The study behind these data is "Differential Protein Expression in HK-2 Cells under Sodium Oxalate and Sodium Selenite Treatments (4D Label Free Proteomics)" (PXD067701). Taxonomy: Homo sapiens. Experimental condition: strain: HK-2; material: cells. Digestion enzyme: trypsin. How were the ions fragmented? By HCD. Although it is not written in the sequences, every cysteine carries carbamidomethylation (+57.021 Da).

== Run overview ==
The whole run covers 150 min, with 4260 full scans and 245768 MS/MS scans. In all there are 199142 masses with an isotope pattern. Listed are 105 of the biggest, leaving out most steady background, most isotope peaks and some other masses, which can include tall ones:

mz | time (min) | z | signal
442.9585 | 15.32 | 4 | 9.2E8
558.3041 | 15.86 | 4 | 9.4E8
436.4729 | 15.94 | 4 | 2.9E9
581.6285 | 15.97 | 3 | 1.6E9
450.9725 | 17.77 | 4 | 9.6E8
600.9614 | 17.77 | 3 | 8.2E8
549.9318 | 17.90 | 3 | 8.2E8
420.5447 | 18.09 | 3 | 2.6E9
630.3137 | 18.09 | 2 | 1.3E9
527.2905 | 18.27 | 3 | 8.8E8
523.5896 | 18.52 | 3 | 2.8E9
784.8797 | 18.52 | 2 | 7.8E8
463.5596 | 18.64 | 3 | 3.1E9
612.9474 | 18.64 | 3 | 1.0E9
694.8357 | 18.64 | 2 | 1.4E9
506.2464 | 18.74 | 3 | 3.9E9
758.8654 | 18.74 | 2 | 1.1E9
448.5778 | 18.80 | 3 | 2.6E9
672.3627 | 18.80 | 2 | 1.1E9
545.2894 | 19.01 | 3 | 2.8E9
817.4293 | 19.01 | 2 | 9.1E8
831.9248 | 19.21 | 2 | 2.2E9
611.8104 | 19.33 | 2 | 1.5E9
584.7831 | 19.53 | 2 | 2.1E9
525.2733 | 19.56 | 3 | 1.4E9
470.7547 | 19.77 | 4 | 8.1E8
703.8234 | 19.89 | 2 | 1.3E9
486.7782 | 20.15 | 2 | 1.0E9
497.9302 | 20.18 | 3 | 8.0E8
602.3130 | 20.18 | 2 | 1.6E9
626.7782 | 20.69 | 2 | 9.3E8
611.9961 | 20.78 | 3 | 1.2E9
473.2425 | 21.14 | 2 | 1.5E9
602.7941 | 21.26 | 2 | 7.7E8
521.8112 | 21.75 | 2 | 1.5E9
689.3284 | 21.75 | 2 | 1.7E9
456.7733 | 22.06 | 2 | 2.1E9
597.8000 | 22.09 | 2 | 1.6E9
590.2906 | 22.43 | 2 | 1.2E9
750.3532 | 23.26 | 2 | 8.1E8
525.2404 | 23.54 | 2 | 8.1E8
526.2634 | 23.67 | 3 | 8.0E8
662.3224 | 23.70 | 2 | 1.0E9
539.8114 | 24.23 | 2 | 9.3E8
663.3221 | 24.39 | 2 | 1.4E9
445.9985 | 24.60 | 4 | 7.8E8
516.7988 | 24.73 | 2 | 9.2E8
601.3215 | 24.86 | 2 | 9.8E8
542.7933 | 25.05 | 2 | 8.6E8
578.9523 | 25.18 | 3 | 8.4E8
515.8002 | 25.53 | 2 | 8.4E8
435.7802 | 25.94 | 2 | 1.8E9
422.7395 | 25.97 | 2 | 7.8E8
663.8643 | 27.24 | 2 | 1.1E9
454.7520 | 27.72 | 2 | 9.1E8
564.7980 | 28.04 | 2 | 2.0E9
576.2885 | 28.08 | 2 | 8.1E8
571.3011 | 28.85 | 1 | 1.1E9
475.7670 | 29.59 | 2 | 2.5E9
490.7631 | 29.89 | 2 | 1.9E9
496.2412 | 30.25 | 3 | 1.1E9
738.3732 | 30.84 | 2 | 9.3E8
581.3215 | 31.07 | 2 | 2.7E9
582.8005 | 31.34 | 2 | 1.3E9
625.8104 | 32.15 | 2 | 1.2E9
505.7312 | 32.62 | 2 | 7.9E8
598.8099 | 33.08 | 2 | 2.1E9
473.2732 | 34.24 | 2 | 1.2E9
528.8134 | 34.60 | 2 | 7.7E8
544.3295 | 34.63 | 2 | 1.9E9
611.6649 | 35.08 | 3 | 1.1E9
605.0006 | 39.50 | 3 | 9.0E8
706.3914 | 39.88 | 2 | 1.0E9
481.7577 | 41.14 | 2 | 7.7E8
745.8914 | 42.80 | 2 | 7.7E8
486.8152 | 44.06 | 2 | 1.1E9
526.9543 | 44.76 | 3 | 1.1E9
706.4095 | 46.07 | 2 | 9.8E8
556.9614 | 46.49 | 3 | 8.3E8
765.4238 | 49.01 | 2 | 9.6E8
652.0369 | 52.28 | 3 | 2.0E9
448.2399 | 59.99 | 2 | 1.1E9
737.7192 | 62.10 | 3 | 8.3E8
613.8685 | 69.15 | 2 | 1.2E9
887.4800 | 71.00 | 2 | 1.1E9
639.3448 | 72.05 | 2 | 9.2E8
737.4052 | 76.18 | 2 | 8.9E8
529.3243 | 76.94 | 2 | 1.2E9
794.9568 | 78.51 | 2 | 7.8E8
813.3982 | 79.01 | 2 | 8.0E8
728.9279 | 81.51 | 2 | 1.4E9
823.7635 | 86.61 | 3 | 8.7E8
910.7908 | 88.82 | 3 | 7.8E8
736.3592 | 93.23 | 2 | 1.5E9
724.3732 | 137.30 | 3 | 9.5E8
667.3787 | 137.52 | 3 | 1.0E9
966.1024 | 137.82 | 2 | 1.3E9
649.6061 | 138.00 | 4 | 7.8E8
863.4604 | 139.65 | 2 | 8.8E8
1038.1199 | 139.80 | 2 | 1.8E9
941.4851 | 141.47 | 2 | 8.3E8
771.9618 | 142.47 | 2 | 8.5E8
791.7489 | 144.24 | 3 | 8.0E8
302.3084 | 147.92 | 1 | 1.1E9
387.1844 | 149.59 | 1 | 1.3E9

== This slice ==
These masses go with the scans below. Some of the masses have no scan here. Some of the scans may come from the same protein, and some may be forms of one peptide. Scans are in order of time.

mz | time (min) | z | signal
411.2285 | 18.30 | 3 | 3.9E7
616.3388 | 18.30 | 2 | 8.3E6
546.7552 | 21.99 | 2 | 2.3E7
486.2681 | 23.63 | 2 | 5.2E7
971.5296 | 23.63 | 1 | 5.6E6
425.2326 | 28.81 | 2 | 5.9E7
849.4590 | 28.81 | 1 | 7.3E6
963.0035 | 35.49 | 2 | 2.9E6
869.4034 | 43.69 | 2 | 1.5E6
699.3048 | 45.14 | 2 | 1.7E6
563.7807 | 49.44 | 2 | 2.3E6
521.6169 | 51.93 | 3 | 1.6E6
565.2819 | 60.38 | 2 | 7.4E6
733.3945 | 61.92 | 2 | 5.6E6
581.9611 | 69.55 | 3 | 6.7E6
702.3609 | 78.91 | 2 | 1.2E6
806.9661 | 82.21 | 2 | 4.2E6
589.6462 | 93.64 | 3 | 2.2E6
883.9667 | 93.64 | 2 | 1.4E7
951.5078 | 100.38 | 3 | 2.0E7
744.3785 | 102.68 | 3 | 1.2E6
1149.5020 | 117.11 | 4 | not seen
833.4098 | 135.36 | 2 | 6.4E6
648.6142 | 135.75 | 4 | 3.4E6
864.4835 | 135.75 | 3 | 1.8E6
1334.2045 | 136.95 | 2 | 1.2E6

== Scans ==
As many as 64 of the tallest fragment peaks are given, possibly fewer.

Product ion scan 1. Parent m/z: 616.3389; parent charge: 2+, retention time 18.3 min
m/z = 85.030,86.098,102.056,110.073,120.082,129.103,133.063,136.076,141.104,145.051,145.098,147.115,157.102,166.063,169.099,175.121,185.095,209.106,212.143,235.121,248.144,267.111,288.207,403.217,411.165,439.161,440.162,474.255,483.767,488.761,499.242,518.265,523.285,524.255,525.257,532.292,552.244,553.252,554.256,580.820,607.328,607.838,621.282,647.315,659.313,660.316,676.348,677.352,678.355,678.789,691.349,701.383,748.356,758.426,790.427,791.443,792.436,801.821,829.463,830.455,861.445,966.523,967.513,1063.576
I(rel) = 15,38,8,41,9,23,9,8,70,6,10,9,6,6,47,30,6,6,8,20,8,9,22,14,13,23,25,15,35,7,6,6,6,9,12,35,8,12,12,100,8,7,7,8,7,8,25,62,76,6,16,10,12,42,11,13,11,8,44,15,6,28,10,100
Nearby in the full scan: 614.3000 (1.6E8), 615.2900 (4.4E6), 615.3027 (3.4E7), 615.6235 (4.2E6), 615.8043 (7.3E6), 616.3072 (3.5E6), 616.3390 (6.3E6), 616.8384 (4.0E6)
Annotation: [(175.12, "y1"), (758.43, "y8"), (829.46, "y9"), (966.52, "y10"), (483.77, "y10++"), (1063.58, "y11"), (532.29, "y11++"), (580.82, "y12++"), (169.10, "b2"), (403.22, "b4"), (474.26, "b5"), (523.29, "y11-H2O++"), (248.14, "b3-H2O"), (141.10, "a2"), (607.33, "parent-H2O++"), (209.11, "HA internal"), (235.12, "PH internal"), (86.10, "L/I immonium"), (102.06, "E immonium"), (110.07, "H immonium")]
Ranking:
- APPHAGGGIGLER (very strong)
Source protein: Aspartate--tRNA ligase, cytoplasmic (DARS1, P14868)

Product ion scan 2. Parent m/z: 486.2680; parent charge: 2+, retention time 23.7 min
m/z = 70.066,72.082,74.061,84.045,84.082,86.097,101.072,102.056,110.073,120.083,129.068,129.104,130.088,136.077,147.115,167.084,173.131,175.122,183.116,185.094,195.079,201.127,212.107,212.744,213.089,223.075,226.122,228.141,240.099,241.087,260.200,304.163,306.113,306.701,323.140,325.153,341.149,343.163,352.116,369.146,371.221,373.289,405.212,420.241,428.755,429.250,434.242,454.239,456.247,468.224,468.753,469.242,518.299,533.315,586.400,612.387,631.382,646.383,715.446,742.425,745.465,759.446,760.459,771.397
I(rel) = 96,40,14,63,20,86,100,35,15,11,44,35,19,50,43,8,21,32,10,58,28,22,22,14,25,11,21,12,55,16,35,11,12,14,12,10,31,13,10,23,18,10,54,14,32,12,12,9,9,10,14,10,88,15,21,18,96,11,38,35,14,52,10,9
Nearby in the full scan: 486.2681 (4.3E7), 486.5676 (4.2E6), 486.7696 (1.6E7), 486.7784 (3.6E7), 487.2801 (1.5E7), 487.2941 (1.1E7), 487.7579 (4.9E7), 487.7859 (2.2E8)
Annotation: [(175.12, "y1"), (304.16, "y2"), (405.21, "y3"), (518.30, "y4"), (631.38, "y5"), (759.45, "y6"), (428.76, "y7++"), (213.09, "b2"), (341.15, "b3"), (454.24, "b4"), (742.43, "y6-NH3"), (371.22, "y6-H2O++"), (420.24, "y7-NH3++"), (195.08, "b2-H2O"), (323.14, "b3-H2O"), (185.09, "a2"), (226.12, "PQ internal"), (70.07, "P immonium"), (74.06, "T immonium"), (84.05, "E-H2O immonium"), (86.10, "L/I immonium"), (101.07, "Q immonium"), (102.06, "E immonium")]
Ranking:
- DPQLLTER (very strong)
Source protein: Aspartate--tRNA ligase, cytoplasmic (DARS1, P14868)

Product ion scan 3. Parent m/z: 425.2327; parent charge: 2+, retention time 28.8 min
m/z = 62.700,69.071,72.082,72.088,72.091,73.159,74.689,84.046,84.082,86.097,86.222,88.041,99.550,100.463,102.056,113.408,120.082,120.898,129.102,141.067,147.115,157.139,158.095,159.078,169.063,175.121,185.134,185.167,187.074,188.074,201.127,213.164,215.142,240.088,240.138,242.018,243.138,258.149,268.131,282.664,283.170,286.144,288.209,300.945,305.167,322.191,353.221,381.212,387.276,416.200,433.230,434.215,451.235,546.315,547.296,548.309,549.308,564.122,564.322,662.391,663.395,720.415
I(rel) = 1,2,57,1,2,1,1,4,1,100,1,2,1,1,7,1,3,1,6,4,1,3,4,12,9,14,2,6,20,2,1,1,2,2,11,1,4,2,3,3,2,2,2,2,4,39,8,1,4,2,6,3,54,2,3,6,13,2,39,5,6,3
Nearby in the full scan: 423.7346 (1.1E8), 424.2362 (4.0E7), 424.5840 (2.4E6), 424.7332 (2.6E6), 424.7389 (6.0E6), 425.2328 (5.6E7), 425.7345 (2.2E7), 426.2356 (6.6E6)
Annotation: [(175.12, "y1"), (322.19, "y2"), (451.24, "y3"), (564.32, "y4"), (282.66, "y4++"), (663.40, "y5"), (720.42, "y6"), (187.07, "b2"), (286.14, "b3"), (158.10, "y1-NH3"), (305.17, "y2-NH3"), (433.23, "y3-H2O"), (434.22, "y3-NH3"), (546.32, "y4-H2O"), (547.30, "y4-NH3"), (169.06, "b2-H2O"), (268.13, "b3-H2O"), (102.06, "a1"), (159.08, "a2"), (258.15, "a3"), (185.17, "VI-CO internal"), (213.16, "VI internal"), (215.14, "IE-CO internal"), (243.14, "IE internal"), (72.08, "V immonium"), (84.05, "E-H2O immonium"), (86.10, "L/I immonium"), (120.08, "F immonium")]
Ranking:
- EGVIEFR (very strong)
Source protein: Serine/arginine-rich splicing factor 6 (SRSF6, Q13247)

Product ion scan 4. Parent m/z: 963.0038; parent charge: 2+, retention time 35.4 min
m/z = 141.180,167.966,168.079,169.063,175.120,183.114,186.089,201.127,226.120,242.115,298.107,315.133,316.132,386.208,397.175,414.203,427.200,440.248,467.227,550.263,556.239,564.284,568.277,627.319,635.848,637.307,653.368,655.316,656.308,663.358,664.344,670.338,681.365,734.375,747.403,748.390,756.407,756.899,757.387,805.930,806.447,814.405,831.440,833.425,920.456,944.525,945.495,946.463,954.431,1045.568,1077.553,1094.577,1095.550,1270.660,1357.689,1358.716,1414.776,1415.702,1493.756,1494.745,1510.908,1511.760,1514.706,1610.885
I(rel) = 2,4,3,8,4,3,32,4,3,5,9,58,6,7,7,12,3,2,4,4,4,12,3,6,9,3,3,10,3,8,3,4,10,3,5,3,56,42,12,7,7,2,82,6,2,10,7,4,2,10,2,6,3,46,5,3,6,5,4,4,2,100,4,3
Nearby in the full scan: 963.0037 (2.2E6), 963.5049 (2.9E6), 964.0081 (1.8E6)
Annotation: [(175.12, "y1"), (564.28, "y5"), (734.38, "y7"), (831.44, "y8"), (944.53, "y9"), (1045.57, "y10"), (1270.66, "y12"), (635.85, "y12++"), (1357.69, "y13"), (1511.76, "y15"), (756.41, "y15++"), (1610.89, "y16"), (805.93, "y16++"), (186.09, "b2"), (315.13, "b3"), (414.20, "b4"), (568.28, "b6"), (655.32, "b7"), (1094.58, "b11"), (814.41, "y8-NH3"), (627.32, "y12-NH3++"), (1493.76, "y15-H2O"), (1494.75, "y15-NH3"), (747.40, "y15-H2O++"), (168.08, "b2-H2O"), (169.06, "b2-NH3"), (298.11, "b3-NH3"), (397.18, "b4-NH3"), (550.26, "b6-H2O"), (637.31, "b7-H2O"), (1077.55, "b11-NH3"), (386.21, "a4"), (183.11, "IS-H2O internal"), (201.13, "IS internal"), (226.12, "PQ internal"), (242.12, "PGS internal"), (467.23, "PGSPQ internal")]
Ranking:
- GQEVPGSPQTLPGISSSQR (very strong)
Source protein: Collagen alpha-1(VII) chain (COL7A1, Q02388)

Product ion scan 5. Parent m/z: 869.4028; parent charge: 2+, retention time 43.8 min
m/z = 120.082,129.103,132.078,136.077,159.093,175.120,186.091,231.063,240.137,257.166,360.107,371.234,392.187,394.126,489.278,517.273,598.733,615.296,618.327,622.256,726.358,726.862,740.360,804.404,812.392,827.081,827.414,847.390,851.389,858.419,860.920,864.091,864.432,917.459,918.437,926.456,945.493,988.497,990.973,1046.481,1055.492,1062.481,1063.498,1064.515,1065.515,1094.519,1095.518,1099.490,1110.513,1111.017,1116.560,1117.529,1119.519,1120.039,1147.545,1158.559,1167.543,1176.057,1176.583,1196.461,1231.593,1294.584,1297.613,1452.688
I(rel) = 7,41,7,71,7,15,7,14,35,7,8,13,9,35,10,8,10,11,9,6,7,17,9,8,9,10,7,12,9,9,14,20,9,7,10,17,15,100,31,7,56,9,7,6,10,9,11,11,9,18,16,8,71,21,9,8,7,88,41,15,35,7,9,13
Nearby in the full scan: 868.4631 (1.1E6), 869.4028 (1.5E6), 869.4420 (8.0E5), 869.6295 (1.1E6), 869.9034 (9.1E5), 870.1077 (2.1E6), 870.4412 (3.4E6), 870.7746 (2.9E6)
Annotation: [(175.12, "y1"), (489.28, "y4"), (618.33, "y5"), (988.50, "y8"), (1116.56, "y9"), (1231.59, "y10"), (231.06, "b2"), (394.13, "b3"), (392.19, "DYL internal"), (136.08, "Y immonium")]
Ranking:
- DDYLDQPCLETVNR (very strong)
Source protein: Rab GDP dissociation inhibitor alpha (GDI1, P31150)

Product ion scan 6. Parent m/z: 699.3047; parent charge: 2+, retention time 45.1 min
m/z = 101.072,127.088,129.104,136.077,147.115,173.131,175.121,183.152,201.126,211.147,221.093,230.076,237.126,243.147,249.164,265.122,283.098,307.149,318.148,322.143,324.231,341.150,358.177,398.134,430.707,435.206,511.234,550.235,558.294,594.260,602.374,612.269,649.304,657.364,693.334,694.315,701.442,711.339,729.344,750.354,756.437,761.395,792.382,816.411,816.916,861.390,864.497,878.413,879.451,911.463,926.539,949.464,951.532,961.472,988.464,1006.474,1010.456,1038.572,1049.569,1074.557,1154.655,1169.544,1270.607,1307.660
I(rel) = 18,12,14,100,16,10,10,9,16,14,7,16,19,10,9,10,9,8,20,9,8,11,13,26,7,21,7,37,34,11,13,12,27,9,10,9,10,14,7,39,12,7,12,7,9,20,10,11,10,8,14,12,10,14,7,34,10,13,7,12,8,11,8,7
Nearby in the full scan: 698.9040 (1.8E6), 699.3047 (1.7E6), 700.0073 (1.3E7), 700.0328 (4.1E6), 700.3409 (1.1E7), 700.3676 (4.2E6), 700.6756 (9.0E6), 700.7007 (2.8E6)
Annotation: [(147.12, "y1"), (307.15, "y2"), (792.38, "y6"), (1010.46, "y8"), (129.10, "y1-H2O")]
Ranking:
- GGDGTSMWADLCK (strong)
Source protein: Complement C1q-like protein 2 (C1QL2, Q7Z5L3) (or a close relative)

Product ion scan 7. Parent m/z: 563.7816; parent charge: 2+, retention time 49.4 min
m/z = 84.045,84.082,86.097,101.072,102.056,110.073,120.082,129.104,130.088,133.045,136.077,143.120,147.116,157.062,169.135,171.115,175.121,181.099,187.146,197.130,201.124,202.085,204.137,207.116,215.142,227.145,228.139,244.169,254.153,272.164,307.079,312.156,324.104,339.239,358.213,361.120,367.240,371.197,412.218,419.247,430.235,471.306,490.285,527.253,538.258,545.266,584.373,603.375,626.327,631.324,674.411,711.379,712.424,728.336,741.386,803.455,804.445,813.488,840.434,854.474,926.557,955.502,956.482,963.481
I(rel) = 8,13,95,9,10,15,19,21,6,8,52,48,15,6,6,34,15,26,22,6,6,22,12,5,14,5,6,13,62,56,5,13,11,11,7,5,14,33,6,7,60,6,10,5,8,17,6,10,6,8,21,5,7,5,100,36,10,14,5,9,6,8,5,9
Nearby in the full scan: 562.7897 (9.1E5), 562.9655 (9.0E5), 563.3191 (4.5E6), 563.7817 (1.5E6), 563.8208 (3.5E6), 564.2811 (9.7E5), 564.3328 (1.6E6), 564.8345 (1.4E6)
Annotation: [(175.12, "y1"), (419.25, "y3"), (490.29, "y4"), (603.38, "y5"), (674.41, "y6"), (803.46, "y7"), (963.48, "y8"), (324.10, "b2"), (361.12, "CEA internal"), (84.05, "E-H2O immonium"), (86.10, "L/I immonium"), (102.06, "E immonium"), (133.05, "C(cam) immonium"), (136.08, "Y immonium")]
Ranking:
- YCEALAMLR (very strong)
Source protein: Aspartate--tRNA ligase, cytoplasmic (DARS1, P14868)

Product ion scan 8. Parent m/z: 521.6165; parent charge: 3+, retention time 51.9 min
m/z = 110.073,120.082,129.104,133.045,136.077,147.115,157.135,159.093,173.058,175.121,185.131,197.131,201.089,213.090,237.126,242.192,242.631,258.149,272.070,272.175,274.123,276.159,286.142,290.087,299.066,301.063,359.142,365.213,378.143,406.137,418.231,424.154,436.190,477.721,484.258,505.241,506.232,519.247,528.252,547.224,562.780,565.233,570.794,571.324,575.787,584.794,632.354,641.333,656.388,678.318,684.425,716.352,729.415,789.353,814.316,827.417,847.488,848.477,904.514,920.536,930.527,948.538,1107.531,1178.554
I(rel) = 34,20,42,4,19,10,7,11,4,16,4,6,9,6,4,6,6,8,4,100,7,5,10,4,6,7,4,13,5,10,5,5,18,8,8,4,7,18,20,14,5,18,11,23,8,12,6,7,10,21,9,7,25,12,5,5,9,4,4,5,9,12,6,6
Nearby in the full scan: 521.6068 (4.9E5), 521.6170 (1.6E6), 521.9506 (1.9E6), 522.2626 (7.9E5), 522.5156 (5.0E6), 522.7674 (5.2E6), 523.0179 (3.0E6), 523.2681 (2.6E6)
Annotation: [(175.12, "y1"), (272.18, "y2"), (484.26, "y4"), (242.63, "y4++"), (716.35, "y6"), (185.13, "b2"), (684.43, "b6"), (847.49, "b7"), (948.54, "b8"), (505.24, "y8-NH3++"), (930.53, "b8-H2O"), (157.14, "a2"), (120.08, "F immonium"), (136.08, "Y immonium")]
Ranking:
- LAVRPFYTMPDPR (very strong)
Source protein: Aspartate--tRNA ligase, cytoplasmic (DARS1, P14868)

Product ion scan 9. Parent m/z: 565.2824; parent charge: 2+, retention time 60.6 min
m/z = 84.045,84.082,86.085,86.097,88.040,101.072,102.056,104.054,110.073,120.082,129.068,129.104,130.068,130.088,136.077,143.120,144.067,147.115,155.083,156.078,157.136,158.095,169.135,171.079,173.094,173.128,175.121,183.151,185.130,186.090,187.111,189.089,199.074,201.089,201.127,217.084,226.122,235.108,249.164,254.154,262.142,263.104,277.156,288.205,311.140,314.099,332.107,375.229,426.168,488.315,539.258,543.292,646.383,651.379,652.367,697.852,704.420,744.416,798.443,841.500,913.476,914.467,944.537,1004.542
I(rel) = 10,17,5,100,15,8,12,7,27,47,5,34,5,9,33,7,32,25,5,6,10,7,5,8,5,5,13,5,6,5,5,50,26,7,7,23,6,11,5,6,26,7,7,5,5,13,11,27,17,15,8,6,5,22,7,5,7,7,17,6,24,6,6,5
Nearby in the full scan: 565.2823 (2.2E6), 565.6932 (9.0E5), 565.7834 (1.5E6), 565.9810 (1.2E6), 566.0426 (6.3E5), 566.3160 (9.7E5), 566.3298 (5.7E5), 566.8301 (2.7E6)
Annotation: [(147.12, "y1"), (262.14, "y2"), (375.23, "y3"), (488.32, "y4"), (651.38, "y5"), (798.44, "y6"), (913.48, "y7"), (217.08, "b2"), (129.10, "y1-H2O"), (130.09, "y1-NH3"), (199.07, "b2-H2O"), (314.10, "b3-H2O"), (88.04, "a1"), (189.09, "a2"), (249.16, "YI-CO internal"), (263.10, "DF internal"), (277.16, "YI internal"), (311.14, "FY internal"), (426.17, "DFY internal"), (539.26, "DFYI internal"), (84.08, "K-NH3 immonium"), (86.10, "L/I immonium"), (120.08, "F immonium"), (136.08, "Y immonium")]
Ranking:
- DTDFYILDK (very strong)
Source protein: Aspartate--tRNA ligase, cytoplasmic (DARS1, P14868)

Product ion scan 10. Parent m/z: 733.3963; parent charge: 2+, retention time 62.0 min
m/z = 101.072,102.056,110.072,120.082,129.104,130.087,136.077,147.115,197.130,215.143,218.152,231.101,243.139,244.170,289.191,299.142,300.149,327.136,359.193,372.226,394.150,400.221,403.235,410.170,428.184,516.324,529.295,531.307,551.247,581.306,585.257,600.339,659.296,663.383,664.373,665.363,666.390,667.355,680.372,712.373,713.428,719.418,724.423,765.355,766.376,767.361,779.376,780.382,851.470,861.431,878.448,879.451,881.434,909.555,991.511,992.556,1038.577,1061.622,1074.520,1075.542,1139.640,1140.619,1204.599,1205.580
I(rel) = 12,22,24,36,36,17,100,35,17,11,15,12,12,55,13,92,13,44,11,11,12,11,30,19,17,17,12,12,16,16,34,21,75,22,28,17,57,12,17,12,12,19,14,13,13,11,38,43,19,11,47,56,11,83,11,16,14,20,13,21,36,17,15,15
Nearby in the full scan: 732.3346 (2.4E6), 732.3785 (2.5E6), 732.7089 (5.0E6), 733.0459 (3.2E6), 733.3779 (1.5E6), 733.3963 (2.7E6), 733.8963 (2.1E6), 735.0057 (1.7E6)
Annotation: [(147.12, "y1"), (244.17, "y2"), (359.19, "y3"), (529.30, "y5"), (600.34, "y6"), (713.43, "y7"), (909.56, "y9"), (1038.58, "y10"), (1139.64, "y11"), (327.14, "b2"), (428.18, "b3"), (129.10, "y1-H2O"), (130.09, "y1-NH3"), (410.17, "b3-H2O"), (1204.60, "b11-H2O"), (299.14, "a2"), (102.06, "E immonium"), (136.08, "Y immonium")]
Ranking:
- YYTEPVIAGLDPK (very strong)
Source protein: Proteasome subunit beta type-3 (PSMB3, P49720)

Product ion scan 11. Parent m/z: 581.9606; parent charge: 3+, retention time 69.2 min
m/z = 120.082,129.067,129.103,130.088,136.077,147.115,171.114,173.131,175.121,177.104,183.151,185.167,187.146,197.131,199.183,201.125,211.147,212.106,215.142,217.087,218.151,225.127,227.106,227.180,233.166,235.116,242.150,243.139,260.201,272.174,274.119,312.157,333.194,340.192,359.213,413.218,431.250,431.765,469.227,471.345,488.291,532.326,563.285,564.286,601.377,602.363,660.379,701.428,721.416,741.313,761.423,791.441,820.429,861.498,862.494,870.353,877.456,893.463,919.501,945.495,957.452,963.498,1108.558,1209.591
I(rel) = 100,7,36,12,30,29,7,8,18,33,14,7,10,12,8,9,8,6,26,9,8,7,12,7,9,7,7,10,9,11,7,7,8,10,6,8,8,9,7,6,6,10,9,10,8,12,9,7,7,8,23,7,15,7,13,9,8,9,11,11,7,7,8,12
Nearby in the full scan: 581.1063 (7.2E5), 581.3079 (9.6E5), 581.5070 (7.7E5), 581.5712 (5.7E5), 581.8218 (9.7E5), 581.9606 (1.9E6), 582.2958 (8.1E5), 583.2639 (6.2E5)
Annotation: [(175.12, "y1"), (272.17, "y2"), (532.33, "y4"), (660.38, "y5"), (761.42, "y6"), (235.12, "b2"), (870.35, "b7"), (120.08, "F immonium"), (136.08, "Y immonium")]
Ranking:
- HPDYNNELTQFLPR (moderate)
Source protein: PDZ domain-containing protein 11 (PDZD11, Q5EBL8), if the peptide is right

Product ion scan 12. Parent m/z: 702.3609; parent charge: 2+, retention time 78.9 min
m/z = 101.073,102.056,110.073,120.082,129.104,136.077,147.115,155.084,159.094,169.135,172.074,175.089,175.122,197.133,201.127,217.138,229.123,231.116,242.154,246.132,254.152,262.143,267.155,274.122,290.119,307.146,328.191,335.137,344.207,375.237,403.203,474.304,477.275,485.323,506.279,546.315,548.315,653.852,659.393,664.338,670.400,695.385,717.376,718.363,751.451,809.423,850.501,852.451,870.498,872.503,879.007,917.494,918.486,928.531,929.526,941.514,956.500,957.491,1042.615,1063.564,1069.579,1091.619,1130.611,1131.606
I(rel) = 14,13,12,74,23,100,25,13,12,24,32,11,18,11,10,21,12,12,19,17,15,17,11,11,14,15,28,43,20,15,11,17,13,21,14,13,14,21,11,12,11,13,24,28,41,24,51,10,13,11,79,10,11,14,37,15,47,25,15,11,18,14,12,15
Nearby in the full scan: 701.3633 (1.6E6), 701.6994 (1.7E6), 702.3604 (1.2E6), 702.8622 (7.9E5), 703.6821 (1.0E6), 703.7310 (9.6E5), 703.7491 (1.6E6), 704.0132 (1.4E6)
Annotation: [(147.12, "y1"), (477.28, "y5"), (548.32, "y6"), (695.39, "y7"), (809.42, "y8"), (956.50, "y9"), (1069.58, "y10"), (172.07, "b2"), (335.14, "b3"), (129.10, "y1-H2O"), (307.15, "a3"), (120.08, "F immonium"), (136.08, "Y immonium")]
Ranking:
- GNYLFNFASAATK (very strong)
Source protein: Synapse-associated protein 1 (SYAP1, Q96A49)

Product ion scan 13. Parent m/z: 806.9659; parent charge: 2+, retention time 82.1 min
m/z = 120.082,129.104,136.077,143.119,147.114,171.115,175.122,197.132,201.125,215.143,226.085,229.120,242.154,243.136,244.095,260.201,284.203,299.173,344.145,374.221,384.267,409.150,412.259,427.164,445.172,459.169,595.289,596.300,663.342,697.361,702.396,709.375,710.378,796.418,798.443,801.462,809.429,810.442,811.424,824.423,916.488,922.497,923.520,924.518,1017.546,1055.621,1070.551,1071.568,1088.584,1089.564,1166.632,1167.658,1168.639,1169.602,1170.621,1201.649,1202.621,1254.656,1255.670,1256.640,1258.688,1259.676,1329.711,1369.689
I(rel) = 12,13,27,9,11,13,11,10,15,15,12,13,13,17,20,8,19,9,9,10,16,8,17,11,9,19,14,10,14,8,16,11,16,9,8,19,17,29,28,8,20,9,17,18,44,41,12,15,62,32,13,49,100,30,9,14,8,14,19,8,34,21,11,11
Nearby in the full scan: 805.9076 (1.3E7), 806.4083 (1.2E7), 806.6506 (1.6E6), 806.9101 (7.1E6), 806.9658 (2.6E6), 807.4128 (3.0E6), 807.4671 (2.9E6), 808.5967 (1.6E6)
Annotation: [(175.12, "y1"), (374.22, "y3"), (702.40, "y6"), (801.46, "y7"), (916.49, "y8"), (1017.55, "y9"), (1088.58, "y10"), (1201.65, "y11"), (1258.69, "y12"), (1329.71, "y13"), (171.12, "b2"), (284.20, "b3"), (412.26, "b5"), (1070.55, "y10-H2O"), (1071.57, "y10-NH3"), (143.12, "a2"), (384.27, "a5"), (798.44, "parent-NH3++"), (242.15, "GLA internal"), (299.17, "VAQ internal")]
Ranking:
- IGLAGLATDVQTVAQR (very strong)
Source protein: Proteasome subunit beta type-3 (PSMB3, P49720)

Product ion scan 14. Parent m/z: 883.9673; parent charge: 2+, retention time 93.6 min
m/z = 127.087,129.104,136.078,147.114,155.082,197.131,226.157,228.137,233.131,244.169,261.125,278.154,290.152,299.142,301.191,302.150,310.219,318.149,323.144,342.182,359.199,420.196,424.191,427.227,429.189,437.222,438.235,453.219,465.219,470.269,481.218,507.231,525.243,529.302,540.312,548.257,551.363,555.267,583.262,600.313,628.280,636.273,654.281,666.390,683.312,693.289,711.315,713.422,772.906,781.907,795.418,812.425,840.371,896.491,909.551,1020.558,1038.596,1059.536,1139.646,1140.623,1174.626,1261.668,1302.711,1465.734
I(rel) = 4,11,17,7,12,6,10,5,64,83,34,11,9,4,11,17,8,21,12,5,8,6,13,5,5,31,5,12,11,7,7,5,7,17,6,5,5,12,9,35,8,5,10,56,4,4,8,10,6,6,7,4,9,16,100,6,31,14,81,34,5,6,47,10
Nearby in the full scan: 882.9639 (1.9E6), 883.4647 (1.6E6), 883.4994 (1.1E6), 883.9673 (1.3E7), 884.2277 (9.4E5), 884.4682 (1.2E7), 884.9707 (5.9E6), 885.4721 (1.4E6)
Compared with scan 10, this peptide measures about 301.14 Da heavier. Shared peaks include scan 10's y1, y2, y3, y5, y7, y9, y10 and y11. Moved by the same mass: that scan's b2 to 628.28 (b5 here).
Annotation: [(147.11, "y1"), (244.17, "y2"), (359.20, "y3"), (529.30, "y5"), (713.42, "y7"), (909.55, "y9"), (1038.60, "y10"), (1139.65, "y11"), (1302.71, "y12"), (781.91, "y14++"), (302.15, "b3"), (465.22, "b4"), (628.28, "b5"), (129.10, "y1-H2O"), (226.16, "y2-H2O"), (772.91, "y14-H2O++"), (711.32, "b6-H2O"), (840.37, "b7-H2O"), (437.22, "a4"), (127.09, "GP-CO internal"), (155.08, "GP internal"), (197.13, "PV internal"), (233.13, "PY-CO internal"), (261.13, "PY internal"), (318.15, "GPY internal"), (424.19, "PYY internal"), (427.23, "TEPV internal"), (525.24, "PYYT internal"), (551.36, "PVIAGL internal"), (654.28, "PYYTE internal"), (136.08, "Y immonium")]
Ranking:
- FGPYYTEPVIAGLDPK (very strong)
Source protein: Proteasome subunit beta type-3 (PSMB3, P49720)

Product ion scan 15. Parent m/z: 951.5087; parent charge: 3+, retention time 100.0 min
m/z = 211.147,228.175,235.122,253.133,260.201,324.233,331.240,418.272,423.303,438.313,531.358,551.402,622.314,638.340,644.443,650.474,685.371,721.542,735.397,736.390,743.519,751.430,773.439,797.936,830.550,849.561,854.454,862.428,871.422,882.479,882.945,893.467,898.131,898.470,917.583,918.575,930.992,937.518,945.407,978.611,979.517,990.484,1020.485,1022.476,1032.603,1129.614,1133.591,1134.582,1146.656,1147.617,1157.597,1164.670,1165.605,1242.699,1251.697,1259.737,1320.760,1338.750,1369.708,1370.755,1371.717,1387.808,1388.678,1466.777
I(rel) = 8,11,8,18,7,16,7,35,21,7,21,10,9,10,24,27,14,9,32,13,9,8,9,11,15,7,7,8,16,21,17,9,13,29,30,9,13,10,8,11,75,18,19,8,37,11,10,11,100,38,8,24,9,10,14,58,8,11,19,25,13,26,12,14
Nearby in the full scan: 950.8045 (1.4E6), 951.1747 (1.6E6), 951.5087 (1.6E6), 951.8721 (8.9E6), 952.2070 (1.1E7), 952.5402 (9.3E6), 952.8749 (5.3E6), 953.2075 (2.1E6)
Annotation: [(1371.72, "y14"), (930.99, "b20++"), (979.52, "b21++"), (1134.58, "b24++")]
Ranking:
- GDPGRPGKPGPRGPPGEPGPPGPRGPPGEK at M+1 (weak)
- LATETGEGEGEPLSRLSARGAQGALPER (very weak)
More than one sequence is compatible with the scan.
Source protein: Complement C1q-like protein 2 (C1QL2, Q7Z5L3), if the peptide is right

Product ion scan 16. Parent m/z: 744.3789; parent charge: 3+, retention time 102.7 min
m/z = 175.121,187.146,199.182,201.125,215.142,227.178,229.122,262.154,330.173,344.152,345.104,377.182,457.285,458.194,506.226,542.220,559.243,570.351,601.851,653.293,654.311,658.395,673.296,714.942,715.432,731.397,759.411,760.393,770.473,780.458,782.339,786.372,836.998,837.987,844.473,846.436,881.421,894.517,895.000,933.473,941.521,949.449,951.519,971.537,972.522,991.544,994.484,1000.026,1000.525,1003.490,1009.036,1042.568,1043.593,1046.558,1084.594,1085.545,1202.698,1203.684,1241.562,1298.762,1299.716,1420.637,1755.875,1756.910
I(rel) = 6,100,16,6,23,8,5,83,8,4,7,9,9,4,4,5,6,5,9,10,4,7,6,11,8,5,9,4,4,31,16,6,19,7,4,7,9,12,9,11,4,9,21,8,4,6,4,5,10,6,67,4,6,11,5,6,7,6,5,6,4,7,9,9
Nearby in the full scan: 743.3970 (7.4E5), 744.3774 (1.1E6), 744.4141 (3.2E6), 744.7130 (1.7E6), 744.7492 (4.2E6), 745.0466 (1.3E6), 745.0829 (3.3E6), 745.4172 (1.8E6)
Annotation: [(175.12, "y1"), (262.15, "y2"), (377.18, "y3"), (506.23, "y4"), (653.29, "y5"), (782.34, "y6"), (227.18, "b2"), (199.18, "a2"), (344.15, "EVD internal")]
Ranking:
- LLEVDLKN(+0.98)GYGFVEFEDSR (strong)
Source protein: Serine/arginine-rich splicing factor 6 (SRSF6, Q13247)

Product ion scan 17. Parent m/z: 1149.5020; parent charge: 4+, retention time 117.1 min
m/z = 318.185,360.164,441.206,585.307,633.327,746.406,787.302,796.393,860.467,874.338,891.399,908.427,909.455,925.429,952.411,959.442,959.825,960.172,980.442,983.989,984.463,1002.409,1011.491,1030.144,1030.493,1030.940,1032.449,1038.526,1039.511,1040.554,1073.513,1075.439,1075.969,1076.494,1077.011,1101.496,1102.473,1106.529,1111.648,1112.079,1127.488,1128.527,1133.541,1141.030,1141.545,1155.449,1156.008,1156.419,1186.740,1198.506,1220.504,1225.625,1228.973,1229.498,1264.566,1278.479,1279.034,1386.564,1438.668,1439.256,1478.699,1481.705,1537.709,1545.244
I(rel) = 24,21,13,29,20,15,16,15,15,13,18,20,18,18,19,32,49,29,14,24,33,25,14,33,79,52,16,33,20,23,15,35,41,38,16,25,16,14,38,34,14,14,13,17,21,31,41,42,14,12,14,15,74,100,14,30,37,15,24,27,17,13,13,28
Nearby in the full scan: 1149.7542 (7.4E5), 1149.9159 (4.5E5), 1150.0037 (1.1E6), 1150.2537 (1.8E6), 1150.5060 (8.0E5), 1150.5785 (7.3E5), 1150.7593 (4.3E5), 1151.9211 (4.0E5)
Annotation: [(980.44, "y8"), (1127.49, "y9"), (1264.57, "y10"), (1537.71, "y13"), (1075.44, "y18++"), (1155.45, "y19++"), (1228.97, "y20++"), (1229.50, "y31+++"), (318.19, "b3"), (633.33, "b6"), (746.41, "b7"), (909.46, "b8"), (1038.53, "b9"), (1478.70, "b13"), (1220.50, "y20-NH3++")]
Ranking:
- FVAISDLYEPIDDGCESQVFCSCSYDATTHFETTCNDIK (strong)
Source protein: Rab GDP dissociation inhibitor alpha (GDI1, P31150)

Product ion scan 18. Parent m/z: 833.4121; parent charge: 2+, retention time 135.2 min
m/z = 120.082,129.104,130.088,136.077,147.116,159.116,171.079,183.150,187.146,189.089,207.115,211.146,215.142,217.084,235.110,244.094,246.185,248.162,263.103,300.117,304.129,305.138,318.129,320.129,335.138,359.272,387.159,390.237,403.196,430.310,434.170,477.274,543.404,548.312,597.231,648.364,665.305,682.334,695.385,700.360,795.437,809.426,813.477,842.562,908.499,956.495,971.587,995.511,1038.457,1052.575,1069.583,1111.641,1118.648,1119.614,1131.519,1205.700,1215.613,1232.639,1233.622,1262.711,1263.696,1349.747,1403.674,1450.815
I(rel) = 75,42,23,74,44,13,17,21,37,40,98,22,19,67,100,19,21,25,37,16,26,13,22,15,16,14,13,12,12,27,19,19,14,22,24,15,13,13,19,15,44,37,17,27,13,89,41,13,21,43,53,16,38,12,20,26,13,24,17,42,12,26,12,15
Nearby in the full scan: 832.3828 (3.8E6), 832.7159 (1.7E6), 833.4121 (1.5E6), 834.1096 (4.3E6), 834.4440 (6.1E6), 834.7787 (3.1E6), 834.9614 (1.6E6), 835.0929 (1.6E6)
Relative to scan 12, the neutral mass is about 262.10 Da heavier. Recurring here: scan 12's y1, y5, y6, y7, y8, y9 and y10. Moved by the same mass: scan 12's b2 to 434.17 (b4 here), b3 to 597.23 (b5 here).
Annotation: [(147.12, "y1"), (248.16, "y2"), (390.24, "y4"), (477.27, "y5"), (548.31, "y6"), (695.39, "y7"), (809.43, "y8"), (956.50, "y9"), (1069.58, "y10"), (1232.64, "y11"), (1403.67, "y13"), (263.10, "b2"), (320.13, "b3"), (434.17, "b4"), (597.23, "b5"), (129.10, "y1-H2O"), (130.09, "y1-NH3"), (1215.61, "y11-NH3"), (235.11, "a2"), (335.14, "GNY internal"), (120.08, "F immonium"), (136.08, "Y immonium")]
Ranking:
- DFGNYLFNFASAATK (very strong)
Source protein: Synapse-associated protein 1 (SYAP1, Q96A49)
Probably mixed in: SETSGSFEDALLAIVK (2+), giving b2 217.08, y2 246.19, y3 359.27, y4 430.31, y9 971.59, y12 1262.71, y13 1349.75

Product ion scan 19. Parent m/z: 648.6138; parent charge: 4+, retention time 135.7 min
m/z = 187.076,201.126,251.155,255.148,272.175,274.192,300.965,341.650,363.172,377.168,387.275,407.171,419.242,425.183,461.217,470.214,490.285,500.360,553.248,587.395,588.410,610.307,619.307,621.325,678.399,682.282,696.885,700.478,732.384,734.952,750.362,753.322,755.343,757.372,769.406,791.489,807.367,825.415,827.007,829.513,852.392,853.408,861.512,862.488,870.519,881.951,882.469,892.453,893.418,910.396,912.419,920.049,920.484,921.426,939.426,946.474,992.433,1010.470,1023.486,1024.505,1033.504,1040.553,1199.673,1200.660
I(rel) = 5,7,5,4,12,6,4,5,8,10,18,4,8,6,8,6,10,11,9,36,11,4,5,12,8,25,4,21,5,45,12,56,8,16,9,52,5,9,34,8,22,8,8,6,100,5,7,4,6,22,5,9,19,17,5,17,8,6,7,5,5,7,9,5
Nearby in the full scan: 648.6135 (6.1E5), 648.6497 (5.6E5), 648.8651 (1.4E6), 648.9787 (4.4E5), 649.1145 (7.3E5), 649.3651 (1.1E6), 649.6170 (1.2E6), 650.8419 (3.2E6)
Annotation: [(274.19, "y2"), (387.28, "y3"), (500.36, "y4"), (587.40, "y5"), (700.48, "y6"), (829.51, "y7"), (1199.67, "y10"), (678.40, "y11++"), (734.95, "y12++"), (490.29, "y12+++"), (791.49, "y13++"), (827.01, "y14++"), (870.52, "y15++"), (920.05, "y16++"), (187.08, "b2"), (425.18, "b4"), (553.25, "b5"), (682.28, "b6"), (341.65, "b6++"), (753.32, "b7"), (377.17, "b7++"), (852.39, "b8"), (939.43, "b9"), (470.21, "b9++"), (1010.47, "b10"), (825.42, "b15++"), (881.95, "b16++"), (946.47, "b17++"), (861.51, "y15-H2O++"), (407.17, "b4-H2O"), (921.43, "b9-H2O"), (461.22, "b9-H2O++"), (992.43, "b10-H2O"), (610.31, "b12-NH3++"), (1200.66, "b22-NH3++"), (201.13, "LS internal")]
Ranking:
- DATHQEAVSALLRPCLELSLLVR (very strong)
Source protein: Protein scribble homolog (SCRIB, Q14160)

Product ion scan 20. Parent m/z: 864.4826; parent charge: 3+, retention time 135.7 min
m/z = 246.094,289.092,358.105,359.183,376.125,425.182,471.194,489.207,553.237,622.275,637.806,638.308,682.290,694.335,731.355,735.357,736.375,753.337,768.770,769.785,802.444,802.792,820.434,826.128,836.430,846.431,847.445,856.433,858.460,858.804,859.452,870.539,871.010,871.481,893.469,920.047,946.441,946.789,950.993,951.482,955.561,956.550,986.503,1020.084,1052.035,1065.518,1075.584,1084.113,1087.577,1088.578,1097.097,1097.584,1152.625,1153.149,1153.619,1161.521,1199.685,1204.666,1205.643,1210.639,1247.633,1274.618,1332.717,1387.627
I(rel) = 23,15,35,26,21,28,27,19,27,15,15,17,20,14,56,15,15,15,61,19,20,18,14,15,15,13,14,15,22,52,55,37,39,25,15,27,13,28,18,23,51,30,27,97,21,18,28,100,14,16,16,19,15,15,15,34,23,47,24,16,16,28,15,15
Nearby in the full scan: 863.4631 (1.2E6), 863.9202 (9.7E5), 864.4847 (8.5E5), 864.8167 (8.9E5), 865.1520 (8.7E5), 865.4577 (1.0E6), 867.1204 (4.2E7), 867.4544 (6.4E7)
Same neutral mass as scan 19, at another charge and at about the same time. The peaks in common include that scan's b4, b5, b6, y10 and y16++.
Annotation: [(1199.69, "y10"), (920.05, "y16++"), (955.56, "y17++"), (1020.08, "y18++"), (1084.11, "y19++"), (1152.63, "y20++"), (768.77, "y20+++"), (802.44, "y21+++"), (826.13, "y22+++"), (425.18, "b4"), (553.24, "b5"), (682.29, "b6"), (1075.58, "y19-NH3++"), (736.38, "b14-H2O++"), (858.46, "parent-H2O+++"), (858.80, "parent-NH3+++")]
Ranking:
- DATHQEAVSALLRPCLELSLLVR (strong)
Source protein: Protein scribble homolog (SCRIB, Q14160)

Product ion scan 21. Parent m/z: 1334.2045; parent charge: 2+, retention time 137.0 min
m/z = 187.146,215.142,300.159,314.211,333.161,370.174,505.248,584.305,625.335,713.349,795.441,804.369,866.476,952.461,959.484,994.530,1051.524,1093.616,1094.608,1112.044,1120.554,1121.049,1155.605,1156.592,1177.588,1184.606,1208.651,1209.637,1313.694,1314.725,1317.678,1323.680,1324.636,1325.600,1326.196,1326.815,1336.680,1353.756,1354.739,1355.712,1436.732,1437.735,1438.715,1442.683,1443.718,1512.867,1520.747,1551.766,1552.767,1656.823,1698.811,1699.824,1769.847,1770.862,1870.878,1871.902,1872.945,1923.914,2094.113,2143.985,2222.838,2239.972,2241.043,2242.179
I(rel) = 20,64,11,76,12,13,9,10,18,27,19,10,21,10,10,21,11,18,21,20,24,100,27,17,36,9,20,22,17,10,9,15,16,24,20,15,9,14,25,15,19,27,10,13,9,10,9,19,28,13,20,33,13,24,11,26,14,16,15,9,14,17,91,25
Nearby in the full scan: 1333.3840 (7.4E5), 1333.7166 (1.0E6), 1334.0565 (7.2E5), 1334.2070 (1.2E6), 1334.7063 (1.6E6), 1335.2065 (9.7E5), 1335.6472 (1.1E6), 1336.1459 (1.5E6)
Annotation: [(625.34, "y5"), (795.44, "y7"), (866.48, "y8"), (1094.61, "y10"), (1209.64, "y11"), (1324.64, "y12"), (1437.74, "y13"), (1552.77, "y14"), (1699.82, "y15"), (1770.86, "y16"), (1871.90, "y17"), (2143.99, "y20"), (2241.04, "y21"), (1121.05, "y21++"), (1177.59, "y22++"), (215.14, "b2"), (314.21, "b3"), (1872.95, "b18"), (1112.04, "y21-H2O++"), (187.15, "a2"), (300.16, "VQ(+0.98)A internal"), (370.17, "PGSQ internal")]
Ranking:
- TLVLPGSQTAFDLDDVQ(+0.98)AGLSYTVR (very weak)
Source protein: Collagen alpha-1(VII) chain (COL7A1, Q02388), if the peptide is right

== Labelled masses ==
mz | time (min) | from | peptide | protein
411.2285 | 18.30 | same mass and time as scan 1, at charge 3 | APPHAGGGIGLER | DARS1
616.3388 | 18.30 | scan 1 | APPHAGGGIGLER | DARS1
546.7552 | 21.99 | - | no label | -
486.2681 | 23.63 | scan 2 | DPQLLTER | DARS1
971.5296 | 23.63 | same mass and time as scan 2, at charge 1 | DPQLLTER | DARS1
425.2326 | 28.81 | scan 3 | EGVIEFR | SRSF6
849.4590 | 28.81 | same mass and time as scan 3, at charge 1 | EGVIEFR | SRSF6
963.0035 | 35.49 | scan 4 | GQEVPGSPQTLPGISSSQR | COL7A1
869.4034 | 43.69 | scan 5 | DDYLDQPCLETVNR | GDI1
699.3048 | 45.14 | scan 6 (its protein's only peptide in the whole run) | GGDGTSMWADLCK | C1QL2 (or a close relative) (rests on one peptide)
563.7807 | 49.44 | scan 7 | YCEALAMLR | DARS1
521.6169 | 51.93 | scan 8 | LAVRPFYTMPDPR | DARS1
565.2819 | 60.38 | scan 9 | DTDFYILDK | DARS1
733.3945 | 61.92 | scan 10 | YYTEPVIAGLDPK | PSMB3
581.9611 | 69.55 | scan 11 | HPDYNNELTQFLPR (uncertain) | PDZD11, if the peptide is right
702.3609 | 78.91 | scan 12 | GNYLFNFASAATK | SYAP1
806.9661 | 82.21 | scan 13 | IGLAGLATDVQTVAQR | PSMB3
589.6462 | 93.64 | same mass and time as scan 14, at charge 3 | FGPYYTEPVIAGLDPK | PSMB3
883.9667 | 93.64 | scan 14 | FGPYYTEPVIAGLDPK | PSMB3
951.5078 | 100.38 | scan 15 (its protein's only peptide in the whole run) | GDPGRPGKPGPRGPPGEPGPPGPRGPPGEK at M+1 (only a guess) | C1QL2, if the peptide is right (rests on one peptide)
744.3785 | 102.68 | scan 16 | LLEVDLKN(+0.98)GYGFVEFEDSR | SRSF6
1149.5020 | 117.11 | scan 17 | FVAISDLYEPIDDGCESQVFCSCSYDATTHFETTCNDIK | GDI1
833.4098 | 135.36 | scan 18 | DFGNYLFNFASAATK | SYAP1
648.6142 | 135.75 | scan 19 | DATHQEAVSALLRPCLELSLLVR | SCRIB
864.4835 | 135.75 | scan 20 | DATHQEAVSALLRPCLELSLLVR | SCRIB
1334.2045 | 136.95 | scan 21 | TLVLPGSQTAFDLDDVQ(+0.98)AGLSYTVR (only a guess) | COL7A1, if the peptide is right

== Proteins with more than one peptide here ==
- Scans 1, 2, 7, 8 and 9: 5 peptides of Aspartate--tRNA ligase, cytoplasmic (DARS1, P14868). These scans cover residues 348-356, 385-393, 396-408, 434-441 and 463-475 of its 501 residues.
- Scans 3 and 16: 2 peptides of Serine/arginine-rich splicing factor 6 (SRSF6, Q13247). These scans cover residues 28-46 and 148-154 of its 344 residues.
- Scans 5 and 17: 2 peptides of Rab GDP dissociation inhibitor alpha (GDI1, P31150). These scans cover residues 195-208 and 380-418 of its 447 residues.
- Scans 10, 13 and 14: 3 peptides of Proteasome subunit beta type-3 (PSMB3, P49720). These scans cover residues 51-66 and 100-115 of its 205 residues.
- Scans 12 and 18: 2 peptides of Synapse-associated protein 1 (SYAP1, Q96A49). These scans cover residues 56-70 of its 352 residues.